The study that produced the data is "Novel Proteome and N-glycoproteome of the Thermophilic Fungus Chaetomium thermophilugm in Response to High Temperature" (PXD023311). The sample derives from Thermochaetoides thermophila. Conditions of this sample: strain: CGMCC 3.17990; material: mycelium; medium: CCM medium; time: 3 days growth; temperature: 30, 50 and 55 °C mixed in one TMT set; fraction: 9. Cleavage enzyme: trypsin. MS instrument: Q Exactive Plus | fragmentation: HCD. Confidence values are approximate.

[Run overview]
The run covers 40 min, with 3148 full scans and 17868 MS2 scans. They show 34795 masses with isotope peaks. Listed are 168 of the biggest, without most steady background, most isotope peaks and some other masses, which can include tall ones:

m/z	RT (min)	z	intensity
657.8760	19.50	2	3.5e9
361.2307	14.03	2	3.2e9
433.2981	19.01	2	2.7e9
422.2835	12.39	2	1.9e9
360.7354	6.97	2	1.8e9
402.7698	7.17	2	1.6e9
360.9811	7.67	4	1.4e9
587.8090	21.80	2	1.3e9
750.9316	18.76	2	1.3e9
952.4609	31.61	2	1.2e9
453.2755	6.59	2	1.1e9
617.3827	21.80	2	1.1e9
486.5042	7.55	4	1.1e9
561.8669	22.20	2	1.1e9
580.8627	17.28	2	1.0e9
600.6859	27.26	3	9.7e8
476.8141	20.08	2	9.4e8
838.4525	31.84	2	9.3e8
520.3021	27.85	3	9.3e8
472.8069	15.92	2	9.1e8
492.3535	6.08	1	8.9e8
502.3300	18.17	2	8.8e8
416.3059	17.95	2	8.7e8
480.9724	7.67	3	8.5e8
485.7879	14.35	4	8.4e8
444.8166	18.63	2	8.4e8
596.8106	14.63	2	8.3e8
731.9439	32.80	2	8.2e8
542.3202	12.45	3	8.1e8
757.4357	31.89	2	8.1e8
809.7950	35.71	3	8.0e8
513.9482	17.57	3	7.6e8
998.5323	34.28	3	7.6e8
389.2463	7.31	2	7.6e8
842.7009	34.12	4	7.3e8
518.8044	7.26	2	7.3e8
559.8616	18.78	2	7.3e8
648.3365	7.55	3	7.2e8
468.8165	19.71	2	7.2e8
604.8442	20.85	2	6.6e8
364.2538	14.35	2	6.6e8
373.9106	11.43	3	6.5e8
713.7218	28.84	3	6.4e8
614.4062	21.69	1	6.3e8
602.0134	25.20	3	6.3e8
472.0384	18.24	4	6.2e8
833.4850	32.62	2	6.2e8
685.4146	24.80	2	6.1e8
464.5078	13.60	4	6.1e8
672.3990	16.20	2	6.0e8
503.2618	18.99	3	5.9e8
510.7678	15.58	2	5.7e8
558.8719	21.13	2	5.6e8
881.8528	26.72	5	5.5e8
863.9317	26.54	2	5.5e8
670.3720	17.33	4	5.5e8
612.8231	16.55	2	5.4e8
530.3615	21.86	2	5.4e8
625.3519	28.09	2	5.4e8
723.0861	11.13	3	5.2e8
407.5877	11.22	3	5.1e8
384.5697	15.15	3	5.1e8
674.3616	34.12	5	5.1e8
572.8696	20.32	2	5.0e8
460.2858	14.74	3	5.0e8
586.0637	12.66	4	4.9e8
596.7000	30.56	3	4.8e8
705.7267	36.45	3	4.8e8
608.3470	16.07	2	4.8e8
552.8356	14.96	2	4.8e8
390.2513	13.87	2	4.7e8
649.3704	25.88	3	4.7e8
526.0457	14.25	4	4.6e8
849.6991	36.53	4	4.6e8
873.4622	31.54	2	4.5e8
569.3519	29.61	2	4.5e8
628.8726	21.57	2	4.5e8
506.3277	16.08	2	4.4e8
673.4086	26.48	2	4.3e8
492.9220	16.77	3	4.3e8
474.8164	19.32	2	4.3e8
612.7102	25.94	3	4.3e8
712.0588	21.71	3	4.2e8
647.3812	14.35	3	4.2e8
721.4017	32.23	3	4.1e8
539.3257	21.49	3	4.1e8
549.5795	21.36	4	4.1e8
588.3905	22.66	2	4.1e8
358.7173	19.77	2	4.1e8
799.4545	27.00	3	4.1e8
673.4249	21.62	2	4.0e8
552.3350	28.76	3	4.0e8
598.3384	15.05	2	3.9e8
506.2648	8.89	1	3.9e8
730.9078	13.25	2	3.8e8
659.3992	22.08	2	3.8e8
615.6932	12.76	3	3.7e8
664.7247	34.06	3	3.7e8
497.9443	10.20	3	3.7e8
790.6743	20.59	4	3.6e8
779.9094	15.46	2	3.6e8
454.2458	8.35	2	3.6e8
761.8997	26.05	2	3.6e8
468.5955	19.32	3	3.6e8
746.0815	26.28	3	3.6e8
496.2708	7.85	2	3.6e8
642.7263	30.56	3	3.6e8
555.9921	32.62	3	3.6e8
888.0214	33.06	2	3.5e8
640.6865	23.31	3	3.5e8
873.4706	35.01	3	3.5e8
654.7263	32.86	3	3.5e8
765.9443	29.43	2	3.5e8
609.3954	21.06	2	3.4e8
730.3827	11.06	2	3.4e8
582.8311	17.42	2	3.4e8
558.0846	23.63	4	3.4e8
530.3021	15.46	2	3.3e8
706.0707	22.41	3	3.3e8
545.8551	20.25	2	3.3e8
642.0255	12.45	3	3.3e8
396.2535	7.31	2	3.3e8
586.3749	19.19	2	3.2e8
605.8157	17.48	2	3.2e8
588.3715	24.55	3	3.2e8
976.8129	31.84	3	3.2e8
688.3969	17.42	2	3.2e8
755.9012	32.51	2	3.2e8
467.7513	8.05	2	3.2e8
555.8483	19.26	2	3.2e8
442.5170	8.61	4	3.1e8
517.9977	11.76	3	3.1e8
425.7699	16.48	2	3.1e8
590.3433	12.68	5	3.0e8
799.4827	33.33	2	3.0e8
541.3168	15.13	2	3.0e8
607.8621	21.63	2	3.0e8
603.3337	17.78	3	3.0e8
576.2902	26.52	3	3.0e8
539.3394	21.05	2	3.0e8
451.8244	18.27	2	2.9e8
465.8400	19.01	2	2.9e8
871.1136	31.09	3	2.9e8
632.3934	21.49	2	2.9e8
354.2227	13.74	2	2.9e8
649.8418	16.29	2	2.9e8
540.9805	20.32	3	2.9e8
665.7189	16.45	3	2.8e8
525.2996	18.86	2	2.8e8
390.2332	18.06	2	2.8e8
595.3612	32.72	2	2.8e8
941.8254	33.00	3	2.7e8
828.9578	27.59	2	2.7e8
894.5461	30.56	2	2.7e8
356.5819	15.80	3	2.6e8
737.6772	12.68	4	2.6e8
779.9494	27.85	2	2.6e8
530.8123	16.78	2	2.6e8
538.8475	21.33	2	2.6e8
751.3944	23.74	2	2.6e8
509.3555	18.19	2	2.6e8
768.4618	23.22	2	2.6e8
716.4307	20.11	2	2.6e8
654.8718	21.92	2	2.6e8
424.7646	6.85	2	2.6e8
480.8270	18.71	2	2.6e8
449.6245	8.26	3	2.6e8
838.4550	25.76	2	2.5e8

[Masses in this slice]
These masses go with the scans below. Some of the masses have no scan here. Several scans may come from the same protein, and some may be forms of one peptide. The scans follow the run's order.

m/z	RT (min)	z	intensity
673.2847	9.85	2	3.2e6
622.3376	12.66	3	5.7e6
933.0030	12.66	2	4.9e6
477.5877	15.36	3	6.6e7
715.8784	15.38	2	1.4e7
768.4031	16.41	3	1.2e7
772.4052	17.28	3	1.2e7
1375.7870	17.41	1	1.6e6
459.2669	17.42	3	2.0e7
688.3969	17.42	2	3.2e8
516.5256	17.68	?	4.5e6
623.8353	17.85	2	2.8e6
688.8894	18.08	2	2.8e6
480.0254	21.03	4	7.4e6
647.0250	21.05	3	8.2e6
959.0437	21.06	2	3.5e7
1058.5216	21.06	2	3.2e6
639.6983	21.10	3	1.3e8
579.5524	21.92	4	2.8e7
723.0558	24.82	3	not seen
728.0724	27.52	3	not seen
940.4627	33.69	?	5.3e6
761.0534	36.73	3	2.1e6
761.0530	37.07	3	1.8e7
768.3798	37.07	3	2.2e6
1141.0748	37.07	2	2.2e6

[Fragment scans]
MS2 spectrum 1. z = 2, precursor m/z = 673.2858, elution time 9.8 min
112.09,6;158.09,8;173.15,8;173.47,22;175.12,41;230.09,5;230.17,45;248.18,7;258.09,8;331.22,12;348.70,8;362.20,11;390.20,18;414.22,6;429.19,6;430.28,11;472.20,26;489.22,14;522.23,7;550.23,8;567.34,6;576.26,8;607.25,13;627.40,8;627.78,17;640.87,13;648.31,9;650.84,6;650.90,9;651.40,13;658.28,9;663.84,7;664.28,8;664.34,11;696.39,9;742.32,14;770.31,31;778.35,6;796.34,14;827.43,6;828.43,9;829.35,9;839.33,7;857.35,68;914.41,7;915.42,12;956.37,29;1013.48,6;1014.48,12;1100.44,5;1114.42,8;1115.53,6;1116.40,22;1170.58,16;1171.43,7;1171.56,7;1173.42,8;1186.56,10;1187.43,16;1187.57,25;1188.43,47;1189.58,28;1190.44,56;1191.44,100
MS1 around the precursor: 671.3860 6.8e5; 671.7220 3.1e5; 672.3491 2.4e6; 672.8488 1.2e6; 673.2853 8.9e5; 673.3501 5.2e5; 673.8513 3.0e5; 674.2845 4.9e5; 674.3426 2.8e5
Peak labels: 112.09 is immonium R-17 | 158.09 is y_1-17 | 175.12 is y_1 | 230.17 is whole tag | 362.20 is a_1 | 390.20 is b_1 | 472.20 is y_4-17 | 489.22 is y_4 | 522.23 is a_2 | 550.23 is b_2 | 576.26 is y_5 | 607.25 is b_3 | 664.28 is prec-18^2 | 742.32 is a_4 | 770.31 is b_4 | 796.34 is y_7 | 829.35 is a_5 | 839.33 is b_5-18 | 857.35 is b_5 | 956.37 is y_8
Proposed sequence: (tmt)-C(cam)C(cam)GYSPC(cam)GR, probability 0.99
Source protein: Eukaryotic translation initiation factor 2A (CTHT_0017410, G0S2J1, Chaetomium thermophilum)
Likely also present: (tmt)-TVHEMVQDR/2 at m/z 672.35, with 430.28 is b_2 | 567.34 is b_3 | 648.31 is y_5 | 696.39 is b_4 | 827.43 is b_5 | 914.41 is y_7 | 1013.48 is y_8

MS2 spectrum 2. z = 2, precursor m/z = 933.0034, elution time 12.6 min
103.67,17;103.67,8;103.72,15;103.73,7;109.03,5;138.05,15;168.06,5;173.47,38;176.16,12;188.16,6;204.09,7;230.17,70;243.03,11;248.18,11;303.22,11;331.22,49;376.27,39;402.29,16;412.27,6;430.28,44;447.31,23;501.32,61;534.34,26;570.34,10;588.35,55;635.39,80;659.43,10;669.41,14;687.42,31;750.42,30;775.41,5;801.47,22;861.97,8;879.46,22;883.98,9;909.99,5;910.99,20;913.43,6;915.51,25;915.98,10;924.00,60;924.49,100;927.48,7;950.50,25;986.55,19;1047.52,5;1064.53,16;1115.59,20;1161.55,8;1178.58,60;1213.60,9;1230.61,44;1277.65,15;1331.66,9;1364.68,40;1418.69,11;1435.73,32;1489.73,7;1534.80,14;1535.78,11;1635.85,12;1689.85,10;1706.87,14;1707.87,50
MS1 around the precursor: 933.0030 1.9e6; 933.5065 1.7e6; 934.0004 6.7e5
Peak labels: 230.17 is whole tag | 303.22 is a_1 | 331.22 is b_1 | 376.27 is y_1 | 402.29 is a_2 | 412.27 is b_2-18 | 430.28 is b_2 | 447.31 is y_2 | 501.32 is b_3 | 534.34 is y_3 | 570.34 is b_4-18 | 588.35 is b_4 | 635.39 is y_4 | 659.43 is a_5 | 669.41 is b_5-18 | 687.42 is b_5 | 750.42 is y_5 | 801.47 is b_6 | 879.46 is y_6 | 915.51 is b_7 | 924.00 is prec-18^2 | 924.49 is prec-17^2 | 950.50 is y_7 | 986.55 is b_8 | 1047.52 is y_8-17 | 1064.53 is y_8 | 1115.59 is b_9 | 1161.55 is y_9-17 | 1178.58 is y_9 | 1230.61 is b_10 | 1277.65 is y_10 | 1331.66 is b_11 | 1364.68 is y_11 | 1418.69 is b_12 | 1435.73 is y_12 | 1489.73 is b_13
Proposed sequence: (tmt)-TVASVNNAEDTSAK(tmt), probability 0.99
Source protein: Serine-threonine rich protein (CTHT_0037230, G0S7W5, Chaetomium thermophilum)

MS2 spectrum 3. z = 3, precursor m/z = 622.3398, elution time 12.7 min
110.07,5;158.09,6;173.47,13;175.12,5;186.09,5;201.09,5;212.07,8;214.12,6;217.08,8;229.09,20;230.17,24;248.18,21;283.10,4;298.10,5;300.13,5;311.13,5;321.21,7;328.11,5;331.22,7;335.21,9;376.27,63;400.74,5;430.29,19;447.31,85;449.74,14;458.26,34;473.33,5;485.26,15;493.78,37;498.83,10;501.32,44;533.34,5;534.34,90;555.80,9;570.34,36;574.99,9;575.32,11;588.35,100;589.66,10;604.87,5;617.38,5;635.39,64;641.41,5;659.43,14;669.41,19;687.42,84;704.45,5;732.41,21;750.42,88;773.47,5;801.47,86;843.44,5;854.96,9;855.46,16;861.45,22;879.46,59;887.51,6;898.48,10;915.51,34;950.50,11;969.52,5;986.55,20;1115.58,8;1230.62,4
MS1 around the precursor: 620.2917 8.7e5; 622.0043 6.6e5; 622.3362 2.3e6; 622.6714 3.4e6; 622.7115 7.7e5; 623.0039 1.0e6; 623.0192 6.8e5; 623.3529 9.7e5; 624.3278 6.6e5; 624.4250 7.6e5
Same neutral mass as scan 2, in a different charge state and at about the same time. Shared peaks include that scan's b_10, y_1, y_2, y_3, y_4, y_5, y_6 and y_7.
Peak labels: 158.09 is NA-28 internal | 186.09 is NA internal | 201.09 is AE internal | 214.12 is VN internal | 217.08 is DT internal | 229.09 is NN internal | 230.17 is whole tag | 300.13 is NNA internal | 331.22 is b_1 | 376.27 is y_1 | 430.29 is b_2 | 447.31 is y_2 | 473.33 is a_3 | 501.32 is b_3 | 534.34 is y_3 | 570.34 is b_4-18 | 588.35 is b_4 | 617.38 is y_4-18 | 635.39 is y_4 | 659.43 is a_5 | 669.41 is b_5-18 | 687.42 is b_5 | 732.41 is y_5-18 | 750.42 is y_5 | 773.47 is a_6 | 801.47 is b_6 | 861.45 is y_6-18 | 879.46 is y_6 | 887.51 is a_7 | 898.48 is b_7-17 | 915.51 is b_7 | 950.50 is y_7 | 969.52 is b_8-17 | 986.55 is b_8 | 1115.58 is b_9 | 1230.62 is b_10
Proposed sequence: (tmt)-TVASVNNAEDTSAK(tmt), probability 0.99
Source protein: Serine-threonine rich protein (CTHT_0037230, G0S7W5, Chaetomium thermophilum)

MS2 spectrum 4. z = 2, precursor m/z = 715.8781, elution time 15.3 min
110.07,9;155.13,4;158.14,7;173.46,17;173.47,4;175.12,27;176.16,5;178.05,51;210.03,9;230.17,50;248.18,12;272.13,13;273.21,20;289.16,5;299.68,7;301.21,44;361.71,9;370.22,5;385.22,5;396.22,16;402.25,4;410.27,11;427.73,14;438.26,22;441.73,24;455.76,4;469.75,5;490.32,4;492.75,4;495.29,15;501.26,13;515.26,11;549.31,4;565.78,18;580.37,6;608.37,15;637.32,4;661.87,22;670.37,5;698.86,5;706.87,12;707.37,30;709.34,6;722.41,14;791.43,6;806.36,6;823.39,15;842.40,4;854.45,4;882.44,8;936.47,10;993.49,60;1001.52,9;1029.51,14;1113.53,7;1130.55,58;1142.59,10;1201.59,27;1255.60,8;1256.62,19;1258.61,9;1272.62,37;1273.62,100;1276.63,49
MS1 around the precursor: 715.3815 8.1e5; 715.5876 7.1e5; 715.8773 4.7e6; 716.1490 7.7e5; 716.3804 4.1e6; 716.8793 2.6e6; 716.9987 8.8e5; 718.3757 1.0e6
Peak labels: 110.07 is immonium H | 175.12 is y_1 | 230.17 is whole tag | 272.13 is y_2-17 | 273.21 is a_1 | 289.16 is y_2 | 301.21 is b_1 | 361.71 is b_5^2 | 385.22 is y_3-17 | 402.25 is y_3 | 410.27 is a_2 | 438.26 is b_2 | 441.73 is b_6^2 | 495.29 is b_3 | 515.26 is b_7^2 | 549.31 is y_4 | 565.78 is y_9^2 | 580.37 is a_4 | 608.37 is b_4 | 706.87 is prec-18^2 | 707.37 is prec-17^2 | 709.34 is y_5 | 722.41 is b_5 | 806.36 is y_6-17 | 823.39 is y_6 | 854.45 is a_6 | 882.44 is b_6 | 936.47 is y_7 | 993.49 is y_8 | 1001.52 is a_7 | 1029.51 is b_7 | 1113.53 is y_9-17 | 1130.55 is y_9 | 1142.59 is b_8
Proposed sequence: (tmt)-AHGINC(cam)FINR, probability 0.99
Source protein: T-complex protein 1 subunit beta (CTHT_0000220, G0RXS5, Chaetomium thermophilum)

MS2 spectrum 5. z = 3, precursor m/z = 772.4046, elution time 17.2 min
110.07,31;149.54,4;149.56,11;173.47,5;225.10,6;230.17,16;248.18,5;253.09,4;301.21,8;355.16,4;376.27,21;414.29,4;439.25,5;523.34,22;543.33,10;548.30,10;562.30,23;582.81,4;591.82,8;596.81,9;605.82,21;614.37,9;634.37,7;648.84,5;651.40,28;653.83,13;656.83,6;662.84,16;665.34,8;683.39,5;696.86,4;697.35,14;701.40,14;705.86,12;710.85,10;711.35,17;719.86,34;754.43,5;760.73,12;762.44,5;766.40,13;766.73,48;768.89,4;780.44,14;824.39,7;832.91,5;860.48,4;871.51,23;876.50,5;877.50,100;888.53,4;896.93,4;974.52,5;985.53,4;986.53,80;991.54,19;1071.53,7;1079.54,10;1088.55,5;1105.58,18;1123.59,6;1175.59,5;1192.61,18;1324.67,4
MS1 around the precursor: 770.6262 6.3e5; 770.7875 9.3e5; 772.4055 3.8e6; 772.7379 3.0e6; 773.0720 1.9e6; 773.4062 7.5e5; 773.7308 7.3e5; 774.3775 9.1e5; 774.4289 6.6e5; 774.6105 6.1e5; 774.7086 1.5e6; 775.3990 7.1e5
Peak labels: 110.07 is immonium H | 225.10 is HS internal | 230.17 is whole tag | 253.09 is DH internal | 301.21 is b_1 | 355.16 is PEQ internal | 376.27 is y_1 | 414.29 is b_2 | 439.25 is y_5^2 | 523.34 is y_2 | 543.33 is b_3 | 562.30 is b_9^2 | 596.81 is y_8^2 | 605.82 is b_10^2 | 614.37 is b_4 | 634.37 is y_3-17 | 651.40 is y_3 | 653.83 is b_11-18^2 | 656.83 is y_9-17^2 | 662.84 is b_11^2 | 665.34 is y_9^2 | 683.39 is b_5-18 | 701.40 is b_5 | 710.85 is b_12-18^2 | 711.35 is b_12-17^2 | 719.86 is b_12^2 | 754.43 is b_6-18 | 762.44 is y_4-18 | 766.40 is prec-18^3 | 766.73 is prec-17^3 | 780.44 is y_4 | 824.39 is b_14-17^2 | 832.91 is b_14^2 | 860.48 is y_5-17 | 871.51 is b_7 | 877.50 is y_5 | 896.93 is b_15^2 | 974.52 is y_6-17 | 986.53 is b_8 | 991.54 is y_6 | 1088.55 is y_7-17 | 1105.58 is y_7 | 1123.59 is b_9 | 1175.59 is y_8-17 | 1192.61 is y_8 | 1324.67 is b_11
Proposed sequence: (tmt)-ALEASAVDHSNNPEQFK(tmt), probability 0.99
Source protein: T-complex protein 1 subunit beta (CTHT_0000220, G0RXS5, Chaetomium thermophilum)

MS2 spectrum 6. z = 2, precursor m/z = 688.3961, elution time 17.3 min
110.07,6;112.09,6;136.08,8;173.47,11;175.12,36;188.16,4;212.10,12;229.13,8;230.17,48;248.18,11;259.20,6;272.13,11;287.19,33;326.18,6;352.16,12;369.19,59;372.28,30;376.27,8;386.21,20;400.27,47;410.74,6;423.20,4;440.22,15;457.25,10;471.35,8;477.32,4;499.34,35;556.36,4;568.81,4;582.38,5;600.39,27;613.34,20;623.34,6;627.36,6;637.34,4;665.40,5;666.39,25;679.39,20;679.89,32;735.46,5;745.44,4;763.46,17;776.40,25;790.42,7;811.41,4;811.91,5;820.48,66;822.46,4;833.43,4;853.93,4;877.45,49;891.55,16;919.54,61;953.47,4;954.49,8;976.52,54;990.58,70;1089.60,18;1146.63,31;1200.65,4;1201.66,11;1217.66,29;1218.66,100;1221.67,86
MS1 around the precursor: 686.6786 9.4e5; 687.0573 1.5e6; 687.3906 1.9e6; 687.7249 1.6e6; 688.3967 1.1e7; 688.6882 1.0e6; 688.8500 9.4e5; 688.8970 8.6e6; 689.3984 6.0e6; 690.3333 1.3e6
Peak labels: 112.09 is immonium R-17 | 136.08 is immonium Y | 175.12 is y_1 | 212.10 is PN internal | 230.17 is whole tag | 259.20 is a_1 | 272.13 is y_2-17 | 287.19 is b_1 | 369.19 is y_3-17 | 372.28 is a_2 | 386.21 is y_3 | 400.27 is b_2 | 440.22 is y_4-17 | 457.25 is y_4 | 471.35 is a_3 | 499.34 is b_3 | 582.38 is b_4-18 | 600.39 is b_4 | 613.34 is y_6 | 679.39 is prec-18^2 | 679.89 is prec-17^2 | 735.46 is a_5 | 745.44 is b_5-18 | 763.46 is b_5 | 776.40 is y_7 | 820.48 is b_6 | 877.45 is y_8 | 891.55 is a_7 | 919.54 is b_7 | 976.52 is y_9 | 990.58 is b_8 | 1089.60 is y_10
Proposed sequence: (tmt)-GIVTYGVAPNR, probability 0.99
Source protein: Cytochrome b-c1 complex subunit 8 (CTHT_0063430, G0SEE2, Chaetomium thermophilum)

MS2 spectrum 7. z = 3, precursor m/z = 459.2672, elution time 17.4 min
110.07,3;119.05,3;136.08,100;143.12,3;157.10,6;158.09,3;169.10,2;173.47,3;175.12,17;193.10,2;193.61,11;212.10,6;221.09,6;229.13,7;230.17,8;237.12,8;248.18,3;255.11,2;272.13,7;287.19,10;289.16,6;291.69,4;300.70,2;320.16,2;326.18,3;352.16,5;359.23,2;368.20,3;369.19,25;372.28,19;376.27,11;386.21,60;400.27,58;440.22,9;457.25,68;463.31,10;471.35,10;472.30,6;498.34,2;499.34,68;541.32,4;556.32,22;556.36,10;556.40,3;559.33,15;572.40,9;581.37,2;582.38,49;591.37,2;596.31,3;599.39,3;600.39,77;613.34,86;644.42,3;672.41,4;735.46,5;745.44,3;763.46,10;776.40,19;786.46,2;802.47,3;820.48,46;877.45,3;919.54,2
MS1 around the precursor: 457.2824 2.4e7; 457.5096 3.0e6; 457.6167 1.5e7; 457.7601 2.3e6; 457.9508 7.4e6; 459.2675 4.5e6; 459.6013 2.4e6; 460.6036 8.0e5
Same neutral mass as scan 6, at another charge and at about the same time. Shared peaks include that scan's b_6, b_7, y_1, y_3, y_4, y_6, y_7 and y_8.
Peak labels: 136.08 is immonium Y | 157.10 is GV internal | 158.09 is y_1-17 | 169.10 is AP internal | 175.12 is y_1 | 193.10 is YG-28 internal | 193.61 is y_3^2 | 212.10 is PN internal | 221.09 is YG internal | 229.13 is y_4^2 | 230.17 is whole tag | 272.13 is y_2-17 | 287.19 is b_1 | 289.16 is y_2 | 320.16 is YGV internal | 368.20 is y_3-18 | 369.19 is y_3-17 | 372.28 is a_2 | 386.21 is y_3 | 400.27 is b_2 | 440.22 is y_4-17 | 457.25 is y_4 | 471.35 is a_3 | 499.34 is b_3 | 556.32 is y_5 | 572.40 is a_4 | 582.38 is b_4-18 | 596.31 is y_6-17 | 600.39 is b_4 | 613.34 is y_6 | 735.46 is a_5 | 745.44 is b_5-18 | 763.46 is b_5 | 776.40 is y_7 | 802.47 is b_6-18 | 820.48 is b_6 | 877.45 is y_8 | 919.54 is b_7
Proposed sequence: (tmt)-GIVTYGVAPNR, probability 0.99
Source protein: Cytochrome b-c1 complex subunit 8 (CTHT_0063430, G0SEE2, Chaetomium thermophilum)

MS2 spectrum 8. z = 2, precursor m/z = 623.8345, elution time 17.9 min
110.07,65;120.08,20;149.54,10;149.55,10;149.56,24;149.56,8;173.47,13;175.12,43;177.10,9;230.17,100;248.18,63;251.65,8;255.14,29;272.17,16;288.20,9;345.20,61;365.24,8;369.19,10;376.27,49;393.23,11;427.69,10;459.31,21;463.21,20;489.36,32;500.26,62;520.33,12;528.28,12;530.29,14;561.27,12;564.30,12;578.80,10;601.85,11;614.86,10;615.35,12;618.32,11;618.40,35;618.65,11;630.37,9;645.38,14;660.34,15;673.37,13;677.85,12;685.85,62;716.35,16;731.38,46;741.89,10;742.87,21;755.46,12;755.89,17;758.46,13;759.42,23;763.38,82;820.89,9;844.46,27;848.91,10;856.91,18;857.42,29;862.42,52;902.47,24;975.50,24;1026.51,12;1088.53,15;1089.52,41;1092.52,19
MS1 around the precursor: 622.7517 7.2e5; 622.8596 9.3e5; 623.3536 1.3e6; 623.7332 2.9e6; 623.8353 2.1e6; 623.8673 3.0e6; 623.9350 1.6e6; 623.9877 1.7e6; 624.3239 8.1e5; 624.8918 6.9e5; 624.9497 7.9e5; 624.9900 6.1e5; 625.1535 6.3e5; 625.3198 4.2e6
Peak labels: 175.12 is y_1 | 230.17 is whole tag | 255.14 is y_2-17 | 272.17 is y_2 | 345.20 is b_1 | 561.27 is b_3 | 660.34 is b_4 | 731.38 is b_5 | 862.42 is b_6 | 902.47 is y_8 | 975.50 is b_7
Proposed sequence: (tmt)-DSEVAMIPR, probability 0.99
Source protein: Putative L-ascorbic acid binding protein (CTHT_0022710, G0S4G3, Chaetomium thermophilum)

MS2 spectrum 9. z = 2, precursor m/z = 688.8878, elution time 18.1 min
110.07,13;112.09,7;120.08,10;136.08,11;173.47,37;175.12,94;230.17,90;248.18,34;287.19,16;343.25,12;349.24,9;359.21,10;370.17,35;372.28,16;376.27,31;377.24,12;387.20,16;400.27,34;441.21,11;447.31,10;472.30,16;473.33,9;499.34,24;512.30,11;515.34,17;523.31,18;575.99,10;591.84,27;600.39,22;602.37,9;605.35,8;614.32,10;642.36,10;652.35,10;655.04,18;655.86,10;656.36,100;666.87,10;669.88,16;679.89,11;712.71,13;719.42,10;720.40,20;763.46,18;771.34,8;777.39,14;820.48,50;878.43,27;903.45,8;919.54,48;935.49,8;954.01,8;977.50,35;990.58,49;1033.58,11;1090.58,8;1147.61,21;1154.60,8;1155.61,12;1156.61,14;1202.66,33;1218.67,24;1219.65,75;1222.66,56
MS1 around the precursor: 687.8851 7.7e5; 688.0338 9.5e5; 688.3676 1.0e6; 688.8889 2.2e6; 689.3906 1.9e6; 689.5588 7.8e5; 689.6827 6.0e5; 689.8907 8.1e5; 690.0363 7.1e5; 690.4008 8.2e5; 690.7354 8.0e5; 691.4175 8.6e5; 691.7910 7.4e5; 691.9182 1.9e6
Against scan 7, this peptide measures about 0.98 Da heavier. Recurring here: that scan's b_1, b_2, b_3, b_4, b_5, b_6, b_7 and y_1. Shifted by that mass: that scan's y_3 to 387.20, y_6 to 614.32, y_7 to 777.39, y_8 to 878.43.
Peak labels: 112.09 is immonium R-17 | 136.08 is immonium Y | 175.12 is y_1 | 230.17 is whole tag | 287.19 is b_1 | 370.17 is y_3-17 | 372.28 is a_2 | 387.20 is y_3 | 400.27 is b_2 | 441.21 is y_4-17 | 499.34 is b_3 | 600.39 is b_4 | 614.32 is y_6 | 679.89 is prec-18^2 | 763.46 is b_5 | 777.39 is y_7 | 820.48 is b_6 | 878.43 is y_8 | 919.54 is b_7 | 977.50 is y_9 | 990.58 is b_8 | 1090.58 is y_10 | 1202.66 is b_10
Proposed sequence: (tmt)-GIVTYGVAPN(deam)R, probability 0.98
Source protein: Cytochrome b-c1 complex subunit 8 (CTHT_0063430, G0SEE2, Chaetomium thermophilum)

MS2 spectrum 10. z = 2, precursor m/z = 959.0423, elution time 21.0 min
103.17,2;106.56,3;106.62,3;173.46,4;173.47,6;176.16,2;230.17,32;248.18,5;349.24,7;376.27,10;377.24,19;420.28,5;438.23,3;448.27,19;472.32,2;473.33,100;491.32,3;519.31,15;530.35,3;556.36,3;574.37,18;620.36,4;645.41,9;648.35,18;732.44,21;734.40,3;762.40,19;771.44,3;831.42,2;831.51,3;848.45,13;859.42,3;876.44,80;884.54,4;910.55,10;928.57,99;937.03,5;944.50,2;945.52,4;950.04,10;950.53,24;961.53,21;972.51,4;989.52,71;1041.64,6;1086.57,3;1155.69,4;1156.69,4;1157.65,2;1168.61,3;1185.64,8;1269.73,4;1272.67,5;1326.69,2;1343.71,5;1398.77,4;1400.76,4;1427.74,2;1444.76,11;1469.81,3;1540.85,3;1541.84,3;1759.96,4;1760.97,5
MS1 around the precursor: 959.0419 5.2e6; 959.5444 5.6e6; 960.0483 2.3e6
Peak labels: 230.17 is whole tag | 349.24 is a_1 | 376.27 is y_1 | 377.24 is b_1 | 420.28 is a_2 | 448.27 is b_2 | 473.33 is y_2 | 491.32 is a_3 | 519.31 is b_3 | 556.36 is y_3-18 | 574.37 is y_3 | 620.36 is a_4 | 645.41 is y_4 | 648.35 is b_4 | 732.44 is y_5 | 734.40 is a_5 | 762.40 is b_5 | 831.51 is y_6 | 848.45 is a_6 | 859.42 is b_6-17 | 876.44 is b_6 | 910.55 is y_7-18 | 928.57 is y_7 | 950.04 is prec-18^2 | 950.53 is prec-17^2 | 961.53 is a_7 | 989.52 is b_7 | 1041.64 is y_8 | 1086.57 is b_8 | 1155.69 is y_9 | 1156.69 is y_9 isotope | 1157.65 is a_9 | 1168.61 is b_9-17 | 1185.64 is b_9 | 1269.73 is y_10 | 1272.67 is b_10 | 1326.69 is b_11-17 | 1343.71 is b_11 | 1398.77 is y_11 | 1427.74 is b_12-17 | 1444.76 is b_12 | 1469.81 is y_12 | 1540.85 is y_13 | 1541.84 is y_13 isotope
Proposed sequence: (tmt)-FAAENNIPVSATPK(tmt), probability 0.99
Source protein: Argininosuccinate synthase (CTHT_0016030, G0S254, Chaetomium thermophilum)

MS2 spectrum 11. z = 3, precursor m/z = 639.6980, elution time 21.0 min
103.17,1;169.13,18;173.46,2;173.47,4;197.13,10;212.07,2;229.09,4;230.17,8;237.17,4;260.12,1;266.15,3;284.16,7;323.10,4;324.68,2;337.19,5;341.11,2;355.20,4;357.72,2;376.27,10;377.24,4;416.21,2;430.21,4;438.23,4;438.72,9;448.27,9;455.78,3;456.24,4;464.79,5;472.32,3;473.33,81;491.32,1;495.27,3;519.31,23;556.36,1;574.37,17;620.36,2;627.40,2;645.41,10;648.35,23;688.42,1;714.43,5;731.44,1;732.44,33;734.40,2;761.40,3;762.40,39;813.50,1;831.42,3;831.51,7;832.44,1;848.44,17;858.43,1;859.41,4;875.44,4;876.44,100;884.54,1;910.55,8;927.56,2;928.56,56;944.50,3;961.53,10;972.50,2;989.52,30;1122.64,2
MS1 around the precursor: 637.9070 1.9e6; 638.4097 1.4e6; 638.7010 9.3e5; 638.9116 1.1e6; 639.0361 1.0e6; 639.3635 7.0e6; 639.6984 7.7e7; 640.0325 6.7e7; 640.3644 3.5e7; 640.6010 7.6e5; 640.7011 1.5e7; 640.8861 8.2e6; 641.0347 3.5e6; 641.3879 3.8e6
Same neutral mass as scan 10, at another charge and at about the same time. Recurring here: that scan's b_7, y_1, y_2, y_3, y_4, y_5, y_6 and y_7.
Peak labels: 169.13 is PV-28 internal | 197.13 is PV internal | 229.09 is NN internal | 230.17 is whole tag | 237.17 is y_2^2 | 260.12 is SAT internal | 266.15 is PVS-18 internal | 284.16 is PVS internal | 355.20 is PVSA internal | 357.72 is y_5-18^2 | 376.27 is y_1 | 377.24 is b_1 | 448.27 is b_2 | 455.78 is y_7-18^2 | 456.24 is PVSAT internal | 464.79 is y_7^2 | 473.33 is y_2 | 491.32 is a_3 | 519.31 is b_3 | 556.36 is y_3-18 | 574.37 is y_3 | 620.36 is a_4 | 627.40 is y_4-18 | 645.41 is y_4 | 648.35 is b_4 | 714.43 is y_5-18 | 732.44 is y_5 | 734.40 is a_5 | 762.40 is b_5 | 813.50 is y_6-18 | 831.51 is y_6 | 848.44 is a_6 | 858.43 is b_6-18 | 859.41 is b_6-17 | 876.44 is b_6 | 910.55 is y_7-18 | 928.56 is y_7 | 961.53 is a_7 | 972.50 is b_7-17 | 989.52 is b_7
Proposed sequence: (tmt)-FAAENNIPVSATPK(tmt), probability 0.99
Source protein: Argininosuccinate synthase (CTHT_0016030, G0S254, Chaetomium thermophilum)

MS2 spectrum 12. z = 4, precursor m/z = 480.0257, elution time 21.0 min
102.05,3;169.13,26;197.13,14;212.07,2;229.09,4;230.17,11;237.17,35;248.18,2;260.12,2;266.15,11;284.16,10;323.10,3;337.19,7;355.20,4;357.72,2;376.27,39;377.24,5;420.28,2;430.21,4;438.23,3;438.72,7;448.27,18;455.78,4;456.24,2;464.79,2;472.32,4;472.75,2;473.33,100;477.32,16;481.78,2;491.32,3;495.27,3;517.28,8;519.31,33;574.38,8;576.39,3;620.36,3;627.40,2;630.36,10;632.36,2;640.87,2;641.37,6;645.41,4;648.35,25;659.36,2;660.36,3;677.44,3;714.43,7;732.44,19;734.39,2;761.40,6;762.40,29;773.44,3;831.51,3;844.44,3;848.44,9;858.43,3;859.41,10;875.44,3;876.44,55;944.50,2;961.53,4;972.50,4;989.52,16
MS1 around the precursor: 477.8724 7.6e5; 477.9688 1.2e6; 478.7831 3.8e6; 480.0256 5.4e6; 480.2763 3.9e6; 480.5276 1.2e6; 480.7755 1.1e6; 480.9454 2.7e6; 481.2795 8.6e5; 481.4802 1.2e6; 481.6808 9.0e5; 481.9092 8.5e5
The same neutral mass as scan 11, at another charge and at about the same time. The peaks in common include that scan's y_1, y_2, y_2^2, y_3, y_4, y_5, y_6 and y_7^2.
Peak labels: 102.05 is immonium E | 169.13 is PV-28 internal | 197.13 is PV internal | 229.09 is NN internal | 230.17 is whole tag | 237.17 is y_2^2 | 260.12 is SAT internal | 266.15 is PVS-18 internal | 284.16 is PVS internal | 355.20 is PVSA internal | 357.72 is y_5-18^2 | 376.27 is y_1 | 377.24 is b_1 | 420.28 is a_2 | 448.27 is b_2 | 455.78 is y_7-18^2 | 456.24 is PVSAT internal | 464.79 is y_7^2 | 473.33 is y_2 | 491.32 is a_3 | 519.31 is b_3 | 574.38 is y_3 | 620.36 is a_4 | 627.40 is y_4-18 | 645.41 is y_4 | 648.35 is b_4 | 714.43 is y_5-18 | 732.44 is y_5 | 762.40 is b_5 | 831.51 is y_6 | 848.44 is a_6 | 858.43 is b_6-18 | 859.41 is b_6-17 | 876.44 is b_6 | 961.53 is a_7 | 972.50 is b_7-17 | 989.52 is b_7
Proposed sequence: (tmt)-FAAENNIPVSATPK(tmt), probability 0.99
Source protein: Argininosuccinate synthase (CTHT_0016030, G0S254, Chaetomium thermophilum)

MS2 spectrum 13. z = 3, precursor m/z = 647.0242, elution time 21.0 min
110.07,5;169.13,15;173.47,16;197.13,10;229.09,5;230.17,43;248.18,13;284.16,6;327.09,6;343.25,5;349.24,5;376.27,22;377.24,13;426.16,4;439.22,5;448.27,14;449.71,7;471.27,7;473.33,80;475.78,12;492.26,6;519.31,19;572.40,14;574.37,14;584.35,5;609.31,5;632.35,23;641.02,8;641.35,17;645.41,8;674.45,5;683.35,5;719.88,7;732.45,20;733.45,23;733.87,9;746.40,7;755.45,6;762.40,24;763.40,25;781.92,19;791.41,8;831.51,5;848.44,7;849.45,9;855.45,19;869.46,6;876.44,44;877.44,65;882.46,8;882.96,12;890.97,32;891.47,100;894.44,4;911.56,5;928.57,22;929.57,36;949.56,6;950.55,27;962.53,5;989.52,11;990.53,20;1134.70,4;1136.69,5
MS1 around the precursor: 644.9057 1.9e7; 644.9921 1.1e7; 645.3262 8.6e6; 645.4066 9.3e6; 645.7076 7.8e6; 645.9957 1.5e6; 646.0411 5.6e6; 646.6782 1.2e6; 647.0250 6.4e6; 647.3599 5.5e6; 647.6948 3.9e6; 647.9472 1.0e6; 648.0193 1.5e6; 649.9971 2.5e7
Peak labels: no ion series assigned
Proposed sequence: no reliable match

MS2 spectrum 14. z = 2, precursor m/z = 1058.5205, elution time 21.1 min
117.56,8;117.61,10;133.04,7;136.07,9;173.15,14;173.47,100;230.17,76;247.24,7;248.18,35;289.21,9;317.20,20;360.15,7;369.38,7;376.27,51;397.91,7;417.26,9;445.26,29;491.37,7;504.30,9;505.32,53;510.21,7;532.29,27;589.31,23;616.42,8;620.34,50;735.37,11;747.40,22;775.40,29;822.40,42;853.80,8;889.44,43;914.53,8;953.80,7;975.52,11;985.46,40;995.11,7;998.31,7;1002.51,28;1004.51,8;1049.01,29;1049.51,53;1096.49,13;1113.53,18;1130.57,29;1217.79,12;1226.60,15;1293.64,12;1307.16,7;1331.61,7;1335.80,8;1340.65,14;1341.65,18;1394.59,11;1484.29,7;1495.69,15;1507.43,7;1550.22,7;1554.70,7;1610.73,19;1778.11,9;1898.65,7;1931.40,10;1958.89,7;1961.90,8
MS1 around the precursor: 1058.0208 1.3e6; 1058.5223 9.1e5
Peak labels: 136.07 is immonium Y | 230.17 is whole tag | 289.21 is a_1 | 317.20 is b_1 | 376.27 is y_1 | 417.26 is a_2 | 445.26 is b_2 | 504.30 is a_3 | 505.32 is y_2 | 532.29 is b_3 | 589.31 is b_4 | 620.34 is y_3 | 735.37 is y_4 | 747.40 is a_5 | 775.40 is b_5 | 822.40 is y_5 | 889.44 is b_6 | 985.46 is y_6 | 1002.51 is b_7 | 1049.01 is prec-18^2 | 1049.51 is prec-17^2 | 1096.49 is y_7-17 | 1113.53 is y_7 | 1130.57 is b_8 | 1226.60 is y_8 | 1293.64 is b_9 | 1340.65 is y_9 | 1341.65 is y_9 isotope | 1495.69 is b_11 | 1610.73 is b_12
Proposed sequence: (tmt)-SQSGWNLQYSDDEK(tmt) isolated at M+1, probability 0.99
Source protein: Eukaryotic translation initiation factor 2A (CTHT_0017410, G0S2J1, Chaetomium thermophilum)

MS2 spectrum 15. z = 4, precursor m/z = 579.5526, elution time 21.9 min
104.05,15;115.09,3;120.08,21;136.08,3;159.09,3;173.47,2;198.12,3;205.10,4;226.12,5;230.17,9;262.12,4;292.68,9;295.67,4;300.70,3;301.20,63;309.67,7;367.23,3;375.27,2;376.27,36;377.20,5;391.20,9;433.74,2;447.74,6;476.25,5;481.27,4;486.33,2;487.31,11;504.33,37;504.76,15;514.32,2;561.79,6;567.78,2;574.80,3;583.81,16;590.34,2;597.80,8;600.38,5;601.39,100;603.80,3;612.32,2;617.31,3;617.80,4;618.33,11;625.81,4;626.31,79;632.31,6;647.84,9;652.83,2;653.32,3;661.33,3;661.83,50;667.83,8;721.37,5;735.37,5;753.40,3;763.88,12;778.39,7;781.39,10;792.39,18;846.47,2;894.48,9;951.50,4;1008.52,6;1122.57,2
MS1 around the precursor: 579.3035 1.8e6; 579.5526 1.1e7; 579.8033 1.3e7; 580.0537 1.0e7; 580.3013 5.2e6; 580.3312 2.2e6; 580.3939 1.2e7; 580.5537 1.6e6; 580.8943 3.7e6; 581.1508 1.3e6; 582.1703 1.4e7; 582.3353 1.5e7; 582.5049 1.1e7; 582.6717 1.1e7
Peak labels: 104.05 is immonium M | 120.08 is immonium F | 136.08 is immonium Y | 159.09 is immonium W | 198.12 is PQ-28 internal | 205.10 is FG internal | 226.12 is PQ internal | 230.17 is whole tag | 262.12 is FGG internal | 292.68 is y_3-17^2 | 301.20 is y_3^2 | 309.67 is b_3^2 | 367.23 is b_1 | 376.27 is y_1 | 391.20 is b_4^2 | 447.74 is b_5^2 | 476.25 is b_6^2 | 481.27 is b_2 | 486.33 is y_2-18 | 487.31 is y_2-17 | 504.33 is y_2 | 504.76 is b_7^2 | 590.34 is a_3 | 597.80 is b_8^2 | 601.39 is y_3 | 612.32 is y_15^3 | 617.31 is b_9-18^2 | 617.80 is b_9-17^2 | 618.33 is b_3 | 626.31 is b_9^2 | 652.83 is b_10-18^2 | 653.32 is b_10-17^2 | 661.83 is b_10^2 | 735.37 is b_11^2 | 753.40 is a_4 | 763.88 is b_12^2 | 781.39 is b_4 | 792.39 is b_13^2 | 846.47 is y_6 | 894.48 is b_5 | 951.50 is b_6 | 1008.52 is b_7
Proposed sequence: (tmt)-HNHYLGGWGAFGGMPQK(tmt), probability 0.99
Source protein: Cytochrome b-c1 complex subunit 8 (CTHT_0063430, G0SEE2, Chaetomium thermophilum)

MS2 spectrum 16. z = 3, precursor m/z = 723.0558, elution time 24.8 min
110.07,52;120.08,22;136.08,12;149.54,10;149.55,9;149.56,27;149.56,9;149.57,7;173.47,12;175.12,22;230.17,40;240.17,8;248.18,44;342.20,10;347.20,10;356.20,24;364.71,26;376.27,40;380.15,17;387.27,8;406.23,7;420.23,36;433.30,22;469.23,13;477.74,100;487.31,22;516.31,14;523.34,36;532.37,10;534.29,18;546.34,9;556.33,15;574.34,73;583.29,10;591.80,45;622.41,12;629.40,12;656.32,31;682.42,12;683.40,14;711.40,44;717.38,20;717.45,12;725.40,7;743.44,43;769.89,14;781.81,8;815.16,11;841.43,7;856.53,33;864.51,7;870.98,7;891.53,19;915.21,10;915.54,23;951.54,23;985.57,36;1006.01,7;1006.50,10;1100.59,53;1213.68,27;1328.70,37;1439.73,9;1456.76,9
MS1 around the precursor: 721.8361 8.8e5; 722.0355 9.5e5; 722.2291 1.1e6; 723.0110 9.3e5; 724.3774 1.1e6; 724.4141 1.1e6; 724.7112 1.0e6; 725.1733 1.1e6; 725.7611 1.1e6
Peak labels: 110.07 is immonium H | 175.12 is y_1 | 230.17 is whole tag | 342.20 is EIV internal | 347.20 is b_5-18^2 | 356.20 is b_5^2 | 387.27 is y_3 | 420.23 is b_6^2 | 469.23 is b_7-17^2 | 477.74 is b_7^2 | 487.31 is b_3 | 516.31 is y_4 | 534.29 is b_8^2 | 546.34 is a_4 | 556.33 is b_4-18 | 574.34 is b_4 | 583.29 is b_9-17^2 | 591.80 is b_9^2 | 629.40 is y_5 | 656.32 is b_10^2 | 683.40 is a_5 | 711.40 is b_5 | 717.38 is prec-17^3 | 743.44 is y_6 | 769.89 is b_12^2 | 856.53 is y_7 | 985.57 is y_8 | 1100.59 is y_9 | 1213.68 is y_10 | 1328.70 is y_11 | 1439.73 is y_12-17 | 1456.76 is y_12
Proposed sequence: (tmt)-GSLSHQDLDELNIEIVR, probability 0.99
Source protein: V-type proton ATPase subunit (CTHT_0006530, G0RYF7, Chaetomium thermophilum)

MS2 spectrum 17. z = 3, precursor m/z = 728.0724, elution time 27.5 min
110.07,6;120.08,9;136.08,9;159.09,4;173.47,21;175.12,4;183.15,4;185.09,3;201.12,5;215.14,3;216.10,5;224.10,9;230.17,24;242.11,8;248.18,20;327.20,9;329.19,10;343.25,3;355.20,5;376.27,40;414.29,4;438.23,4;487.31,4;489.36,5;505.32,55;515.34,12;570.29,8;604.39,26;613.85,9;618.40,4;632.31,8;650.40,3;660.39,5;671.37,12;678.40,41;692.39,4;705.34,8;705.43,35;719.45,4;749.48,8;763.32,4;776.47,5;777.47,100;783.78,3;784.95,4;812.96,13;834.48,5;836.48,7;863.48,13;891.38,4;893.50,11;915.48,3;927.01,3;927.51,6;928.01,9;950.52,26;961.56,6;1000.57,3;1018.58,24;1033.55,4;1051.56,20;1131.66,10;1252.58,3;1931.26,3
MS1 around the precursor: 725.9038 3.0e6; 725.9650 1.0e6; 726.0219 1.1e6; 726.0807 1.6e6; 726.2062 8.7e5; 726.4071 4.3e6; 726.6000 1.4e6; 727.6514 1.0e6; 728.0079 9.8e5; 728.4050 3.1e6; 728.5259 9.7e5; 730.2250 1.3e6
Peak labels: 136.08 is immonium Y | 185.09 is PS internal | 201.12 is TV internal | 215.14 is LT internal | 216.10 is TGG internal | 224.10 is PSG-18 internal | 230.17 is whole tag | 242.11 is PSG internal | 355.20 is PSGI internal | 376.27 is y_1 | 414.29 is b_2 | 487.31 is y_2-18 | 505.32 is y_2 | 515.34 is b_3 | 604.39 is y_3 | 650.40 is a_4 | 660.39 is b_4-18 | 678.40 is b_4 | 705.43 is y_4 | 749.48 is a_5 | 777.47 is b_5 | 836.48 is y_5 | 893.50 is y_6 | 950.52 is y_7 | 961.56 is b_7 | 1000.57 is b_8-18 | 1018.58 is b_8 | 1033.55 is y_8-18 | 1051.56 is y_8 | 1131.66 is b_9
Proposed sequence: (tmt)-ALTYVPSGITGGMTVEK(tmt), probability 0.90
Source protein: Glyoxal oxidase-like protein (CTHT_0053960, G0SBL0, Chaetomium thermophilum)

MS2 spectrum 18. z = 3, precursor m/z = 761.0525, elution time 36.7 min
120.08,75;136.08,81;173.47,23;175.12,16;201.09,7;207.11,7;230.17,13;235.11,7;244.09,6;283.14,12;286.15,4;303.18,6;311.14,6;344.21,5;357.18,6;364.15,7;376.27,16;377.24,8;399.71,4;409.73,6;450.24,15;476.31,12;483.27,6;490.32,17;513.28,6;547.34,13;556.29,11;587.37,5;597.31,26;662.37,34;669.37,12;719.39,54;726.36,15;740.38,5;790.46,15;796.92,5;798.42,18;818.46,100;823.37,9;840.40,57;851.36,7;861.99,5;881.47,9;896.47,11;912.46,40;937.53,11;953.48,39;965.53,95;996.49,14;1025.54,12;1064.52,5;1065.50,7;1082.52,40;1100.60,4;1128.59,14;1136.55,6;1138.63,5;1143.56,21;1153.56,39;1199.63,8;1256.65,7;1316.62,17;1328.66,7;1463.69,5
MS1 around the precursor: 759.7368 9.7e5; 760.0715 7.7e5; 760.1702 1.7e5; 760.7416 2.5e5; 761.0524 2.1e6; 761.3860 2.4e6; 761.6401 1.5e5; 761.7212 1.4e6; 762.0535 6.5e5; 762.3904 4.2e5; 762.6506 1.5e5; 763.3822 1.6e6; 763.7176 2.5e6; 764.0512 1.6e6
Peak labels: 120.08 is immonium F | 136.08 is immonium Y | 175.12 is y_1 | 201.09 is AE internal | 207.11 is YA-28 internal | 230.17 is whole tag | 235.11 is YA internal | 244.09 is NE internal | 283.14 is FY-28 internal | 286.15 is y_2-17 | 303.18 is y_2 | 311.14 is FY internal | 357.18 is ELN internal | 364.15 is YAE internal | 377.24 is b_1 | 450.24 is y_3 | 476.31 is b_2 | 547.34 is b_3 | 597.31 is y_4 | 662.37 is b_4 | 719.39 is b_5 | 726.36 is y_5 | 790.46 is a_6 | 818.46 is b_6 | 823.37 is y_6-17 | 840.40 is y_6 | 937.53 is a_7 | 953.48 is y_7 | 965.53 is b_7 | 1064.52 is y_8-18 | 1065.50 is y_8-17 | 1082.52 is y_8 | 1100.60 is a_8 | 1128.59 is b_8 | 1153.56 is y_9 | 1199.63 is b_9 | 1316.62 is y_10 | 1328.66 is b_10 | 1463.69 is y_11
Proposed sequence: (tmt)-FVADGVFYAELNEFFQR, probability 0.99
Source protein: 40S ribosomal protein S3 (CTHT_0026360, G0S6I7, Chaetomium thermophilum)

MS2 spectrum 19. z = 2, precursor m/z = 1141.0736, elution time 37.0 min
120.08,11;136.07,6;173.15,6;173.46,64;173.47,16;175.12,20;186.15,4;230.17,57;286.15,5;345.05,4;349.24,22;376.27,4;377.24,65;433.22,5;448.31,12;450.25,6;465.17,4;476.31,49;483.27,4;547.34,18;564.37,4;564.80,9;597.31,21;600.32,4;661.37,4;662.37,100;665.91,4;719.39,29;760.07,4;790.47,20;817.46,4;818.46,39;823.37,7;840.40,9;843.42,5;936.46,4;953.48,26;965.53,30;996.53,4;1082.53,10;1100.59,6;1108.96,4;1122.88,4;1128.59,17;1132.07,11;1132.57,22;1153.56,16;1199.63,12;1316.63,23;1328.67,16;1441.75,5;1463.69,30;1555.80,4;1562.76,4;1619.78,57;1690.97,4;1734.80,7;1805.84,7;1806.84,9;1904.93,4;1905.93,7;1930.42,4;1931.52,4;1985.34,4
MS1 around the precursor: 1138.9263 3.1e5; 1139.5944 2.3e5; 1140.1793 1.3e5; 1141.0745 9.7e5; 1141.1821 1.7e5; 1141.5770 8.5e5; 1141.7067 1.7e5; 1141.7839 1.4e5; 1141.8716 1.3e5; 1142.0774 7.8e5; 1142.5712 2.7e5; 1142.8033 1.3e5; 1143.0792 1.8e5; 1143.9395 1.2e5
The same neutral mass as scan 18, in a different charge state and at about the same time. Shared peaks include that scan's y_3, y_4, y_6, y_7, y_8, y_9, y_10 and y_11.
Peak labels: 120.08 is immonium F | 136.07 is immonium Y | 175.12 is y_1 | 230.17 is whole tag | 286.15 is y_2-17 | 349.24 is a_1 | 377.24 is b_1 | 433.22 is y_3-17 | 448.31 is a_2 | 450.25 is y_3 | 476.31 is b_2 | 547.34 is b_3 | 597.31 is y_4 | 662.37 is b_4 | 719.39 is b_5 | 790.47 is a_6 | 818.46 is b_6 | 823.37 is y_6-17 | 840.40 is y_6 | 936.46 is y_7-17 | 953.48 is y_7 | 965.53 is b_7 | 1082.53 is y_8 | 1100.59 is a_8 | 1128.59 is b_8 | 1132.07 is prec-18^2 | 1132.57 is prec-17^2 | 1153.56 is y_9 | 1199.63 is b_9 | 1316.63 is y_10 | 1328.67 is b_10 | 1441.75 is b_11 | 1463.69 is y_11 | 1555.80 is b_12 | 1562.76 is y_12 | 1619.78 is y_13 | 1734.80 is y_14 | 1805.84 is y_15 | 1806.84 is y_15 isotope | 1904.93 is y_16 | 1905.93 is y_16 isotope
Proposed sequence: (tmt)-FVADGVFYAELNEFFQR, probability 0.99
Source protein: 40S ribosomal protein S3 (CTHT_0026360, G0S6I7, Chaetomium thermophilum)

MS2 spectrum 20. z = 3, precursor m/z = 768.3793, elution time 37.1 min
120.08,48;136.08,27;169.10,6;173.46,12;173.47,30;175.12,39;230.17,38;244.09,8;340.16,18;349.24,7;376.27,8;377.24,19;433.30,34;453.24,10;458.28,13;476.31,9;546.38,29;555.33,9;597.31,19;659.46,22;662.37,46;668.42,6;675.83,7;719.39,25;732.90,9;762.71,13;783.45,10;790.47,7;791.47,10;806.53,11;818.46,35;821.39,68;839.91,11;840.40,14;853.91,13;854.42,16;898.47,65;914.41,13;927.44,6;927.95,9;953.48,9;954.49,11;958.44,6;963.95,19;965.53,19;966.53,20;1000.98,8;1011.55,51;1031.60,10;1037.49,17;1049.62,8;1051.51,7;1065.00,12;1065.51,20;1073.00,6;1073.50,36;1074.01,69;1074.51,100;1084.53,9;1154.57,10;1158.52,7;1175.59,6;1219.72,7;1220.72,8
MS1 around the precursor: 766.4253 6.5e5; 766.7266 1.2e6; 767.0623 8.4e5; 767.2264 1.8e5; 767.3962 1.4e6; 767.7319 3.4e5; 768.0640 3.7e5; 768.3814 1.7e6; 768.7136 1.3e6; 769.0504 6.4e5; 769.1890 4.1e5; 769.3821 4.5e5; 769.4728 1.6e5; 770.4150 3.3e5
Compared with scan 18, the neutral mass is about 21.98 Da heavier. The peaks in common include that scan's b_4, b_5, b_6, b_7, y_1, y_4, y_6 and y_7.
Peak labels: 120.08 is immonium F | 136.08 is immonium Y | 175.12 is y_1 | 230.17 is whole tag | 244.09 is ADG internal | 349.24 is a_1 | 377.24 is b_1 | 476.31 is b_2 | 597.31 is y_4 | 662.37 is b_4 | 719.39 is b_5 | 762.71 is prec-17^3 | 790.47 is a_6 | 818.46 is b_6 | 821.39 is y_13^2 | 840.40 is y_6 | 914.41 is y_15^2 | 953.48 is y_7 | 954.49 is y_7 isotope | 963.95 is y_16^2 | 965.53 is b_7 | 966.53 is b_7 isotope | 1158.52 is y_9-17
Proposed sequence: (tmt)-FVADGVFYAELNEFFQR + a sodium ion in place of a proton (+21.982 Da) (site open), probability 0.90
Source protein: 40S ribosomal protein S3 (CTHT_0026360, G0S6I7, Chaetomium thermophilum)

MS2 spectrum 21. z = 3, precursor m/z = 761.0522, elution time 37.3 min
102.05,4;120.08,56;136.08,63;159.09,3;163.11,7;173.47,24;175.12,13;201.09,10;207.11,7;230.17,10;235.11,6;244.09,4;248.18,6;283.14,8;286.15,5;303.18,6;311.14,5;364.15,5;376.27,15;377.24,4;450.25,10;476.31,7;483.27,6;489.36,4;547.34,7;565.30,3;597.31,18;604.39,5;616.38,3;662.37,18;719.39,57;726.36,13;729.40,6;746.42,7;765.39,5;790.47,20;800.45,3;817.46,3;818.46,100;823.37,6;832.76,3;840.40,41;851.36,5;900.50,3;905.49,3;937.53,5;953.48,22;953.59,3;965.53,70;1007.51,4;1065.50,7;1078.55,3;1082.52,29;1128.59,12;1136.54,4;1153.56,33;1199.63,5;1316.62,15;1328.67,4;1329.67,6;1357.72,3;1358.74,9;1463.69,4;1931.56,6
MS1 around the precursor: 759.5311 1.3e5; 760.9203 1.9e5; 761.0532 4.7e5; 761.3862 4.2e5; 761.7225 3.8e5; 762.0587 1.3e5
Same precursor as scan 18. Shared peaks include scan 18's y_4, y_5, y_6, y_7, y_8, y_9, y_10 and y_11.
Peak labels: 102.05 is immonium E | 120.08 is immonium F | 136.08 is immonium Y | 175.12 is y_1 | 201.09 is AE internal | 207.11 is YA-28 internal | 230.17 is whole tag | 235.11 is YA internal | 244.09 is NE internal | 283.14 is FY-28 internal | 286.15 is y_2-17 | 303.18 is y_2 | 311.14 is FY internal | 364.15 is YAE internal | 377.24 is b_1 | 450.25 is y_3 | 476.31 is b_2 | 547.34 is b_3 | 597.31 is y_4 | 662.37 is b_4 | 719.39 is b_5 | 726.36 is y_5 | 790.47 is a_6 | 800.45 is b_6-18 | 818.46 is b_6 | 823.37 is y_6-17 | 840.40 is y_6 | 937.53 is a_7 | 953.48 is y_7 | 965.53 is b_7 | 1065.50 is y_8-17 | 1082.52 is y_8 | 1128.59 is b_8 | 1136.54 is y_9-17 | 1153.56 is y_9 | 1199.63 is b_9 | 1316.62 is y_10 | 1328.67 is b_10 | 1329.67 is b_10 isotope | 1463.69 is y_11
Proposed sequence: (tmt)-FVADGVFYAELNEFFQR, probability 0.99
Source protein: 40S ribosomal protein S3 (CTHT_0026360, G0S6I7, Chaetomium thermophilum)

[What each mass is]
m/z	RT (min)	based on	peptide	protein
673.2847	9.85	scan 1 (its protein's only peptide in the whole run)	(tmt)-C(cam)C(cam)GYSPC(cam)GR	Eukaryotic translation initiation factor 2A (G0S2J1) (rests on one peptide)
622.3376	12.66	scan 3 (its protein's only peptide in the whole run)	(tmt)-TVASVNNAEDTSAK(tmt)	Serine-threonine rich protein (G0S7W5) (rests on one peptide)
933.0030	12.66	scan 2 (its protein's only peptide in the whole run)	(tmt)-TVASVNNAEDTSAK(tmt)	Serine-threonine rich protein (G0S7W5) (rests on one peptide)
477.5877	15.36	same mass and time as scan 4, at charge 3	(tmt)-AHGINC(cam)FINR	T-complex protein 1 subunit beta (G0RXS5)
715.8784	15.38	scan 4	(tmt)-AHGINC(cam)FINR	T-complex protein 1 subunit beta (G0RXS5)
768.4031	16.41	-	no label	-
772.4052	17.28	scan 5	(tmt)-ALEASAVDHSNNPEQFK(tmt)	T-complex protein 1 subunit beta (G0RXS5)
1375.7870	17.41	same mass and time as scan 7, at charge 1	(tmt)-GIVTYGVAPNR	Cytochrome b-c1 complex subunit 8 (G0SEE2)
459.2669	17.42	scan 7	(tmt)-GIVTYGVAPNR	Cytochrome b-c1 complex subunit 8 (G0SEE2)
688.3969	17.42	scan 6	(tmt)-GIVTYGVAPNR	Cytochrome b-c1 complex subunit 8 (G0SEE2)
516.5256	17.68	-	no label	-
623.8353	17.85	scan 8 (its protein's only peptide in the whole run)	(tmt)-DSEVAMIPR	Putative L-ascorbic acid binding protein (G0S4G3) (rests on one peptide)
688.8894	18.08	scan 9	(tmt)-GIVTYGVAPN(deam)R	Cytochrome b-c1 complex subunit 8 (G0SEE2)
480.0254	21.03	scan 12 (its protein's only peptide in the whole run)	(tmt)-FAAENNIPVSATPK(tmt)	Argininosuccinate synthase (G0S254) (rests on one peptide)
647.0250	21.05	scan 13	no label	-
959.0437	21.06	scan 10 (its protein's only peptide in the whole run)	(tmt)-FAAENNIPVSATPK(tmt)	Argininosuccinate synthase (G0S254) (rests on one peptide)
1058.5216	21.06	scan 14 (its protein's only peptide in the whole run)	(tmt)-SQSGWNLQYSDDEK(tmt) isolated at M+1	Eukaryotic translation initiation factor 2A (G0S2J1) (rests on one peptide)
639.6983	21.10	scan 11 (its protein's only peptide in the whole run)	(tmt)-FAAENNIPVSATPK(tmt)	Argininosuccinate synthase (G0S254) (rests on one peptide)
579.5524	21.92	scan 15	(tmt)-HNHYLGGWGAFGGMPQK(tmt)	Cytochrome b-c1 complex subunit 8 (G0SEE2)
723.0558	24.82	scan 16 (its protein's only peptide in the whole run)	(tmt)-GSLSHQDLDELNIEIVR	V-type proton ATPase subunit (G0RYF7) (rests on one peptide)
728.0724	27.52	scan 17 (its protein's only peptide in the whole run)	(tmt)-ALTYVPSGITGGMTVEK(tmt)	Glyoxal oxidase-like protein (G0SBL0) (rests on one peptide)
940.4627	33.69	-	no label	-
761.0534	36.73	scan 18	(tmt)-FVADGVFYAELNEFFQR	40S ribosomal protein S3 (G0S6I7)
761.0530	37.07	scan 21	(tmt)-FVADGVFYAELNEFFQR	40S ribosomal protein S3 (G0S6I7)
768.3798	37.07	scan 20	(tmt)-FVADGVFYAELNEFFQR, carrying a sodium ion in place of a proton (+21.982 Da) at an undetermined site	40S ribosomal protein S3 (G0S6I7)
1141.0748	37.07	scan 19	(tmt)-FVADGVFYAELNEFFQR	40S ribosomal protein S3 (G0S6I7)

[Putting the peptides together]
- Scans 1 and 14: 2 peptides of Eukaryotic translation initiation factor 2A (CTHT_0017410, G0S2J1, Chaetomium thermophilum). These scans cover residues 39-47 and 131-144 of its 677 residues.
- Scans 4 and 5: 2 peptides of T-complex protein 1 subunit beta (CTHT_0000220, G0RXS5, Chaetomium thermophilum). These scans cover residues 137-153 and 281-290 of its 530 residues.
- Scans 6, 7, 9 and 15: 2 peptides of Cytochrome b-c1 complex subunit 8 (CTHT_0063430, G0SEE2, Chaetomium thermophilum). These scans cover residues 19-46 of its 100 residues.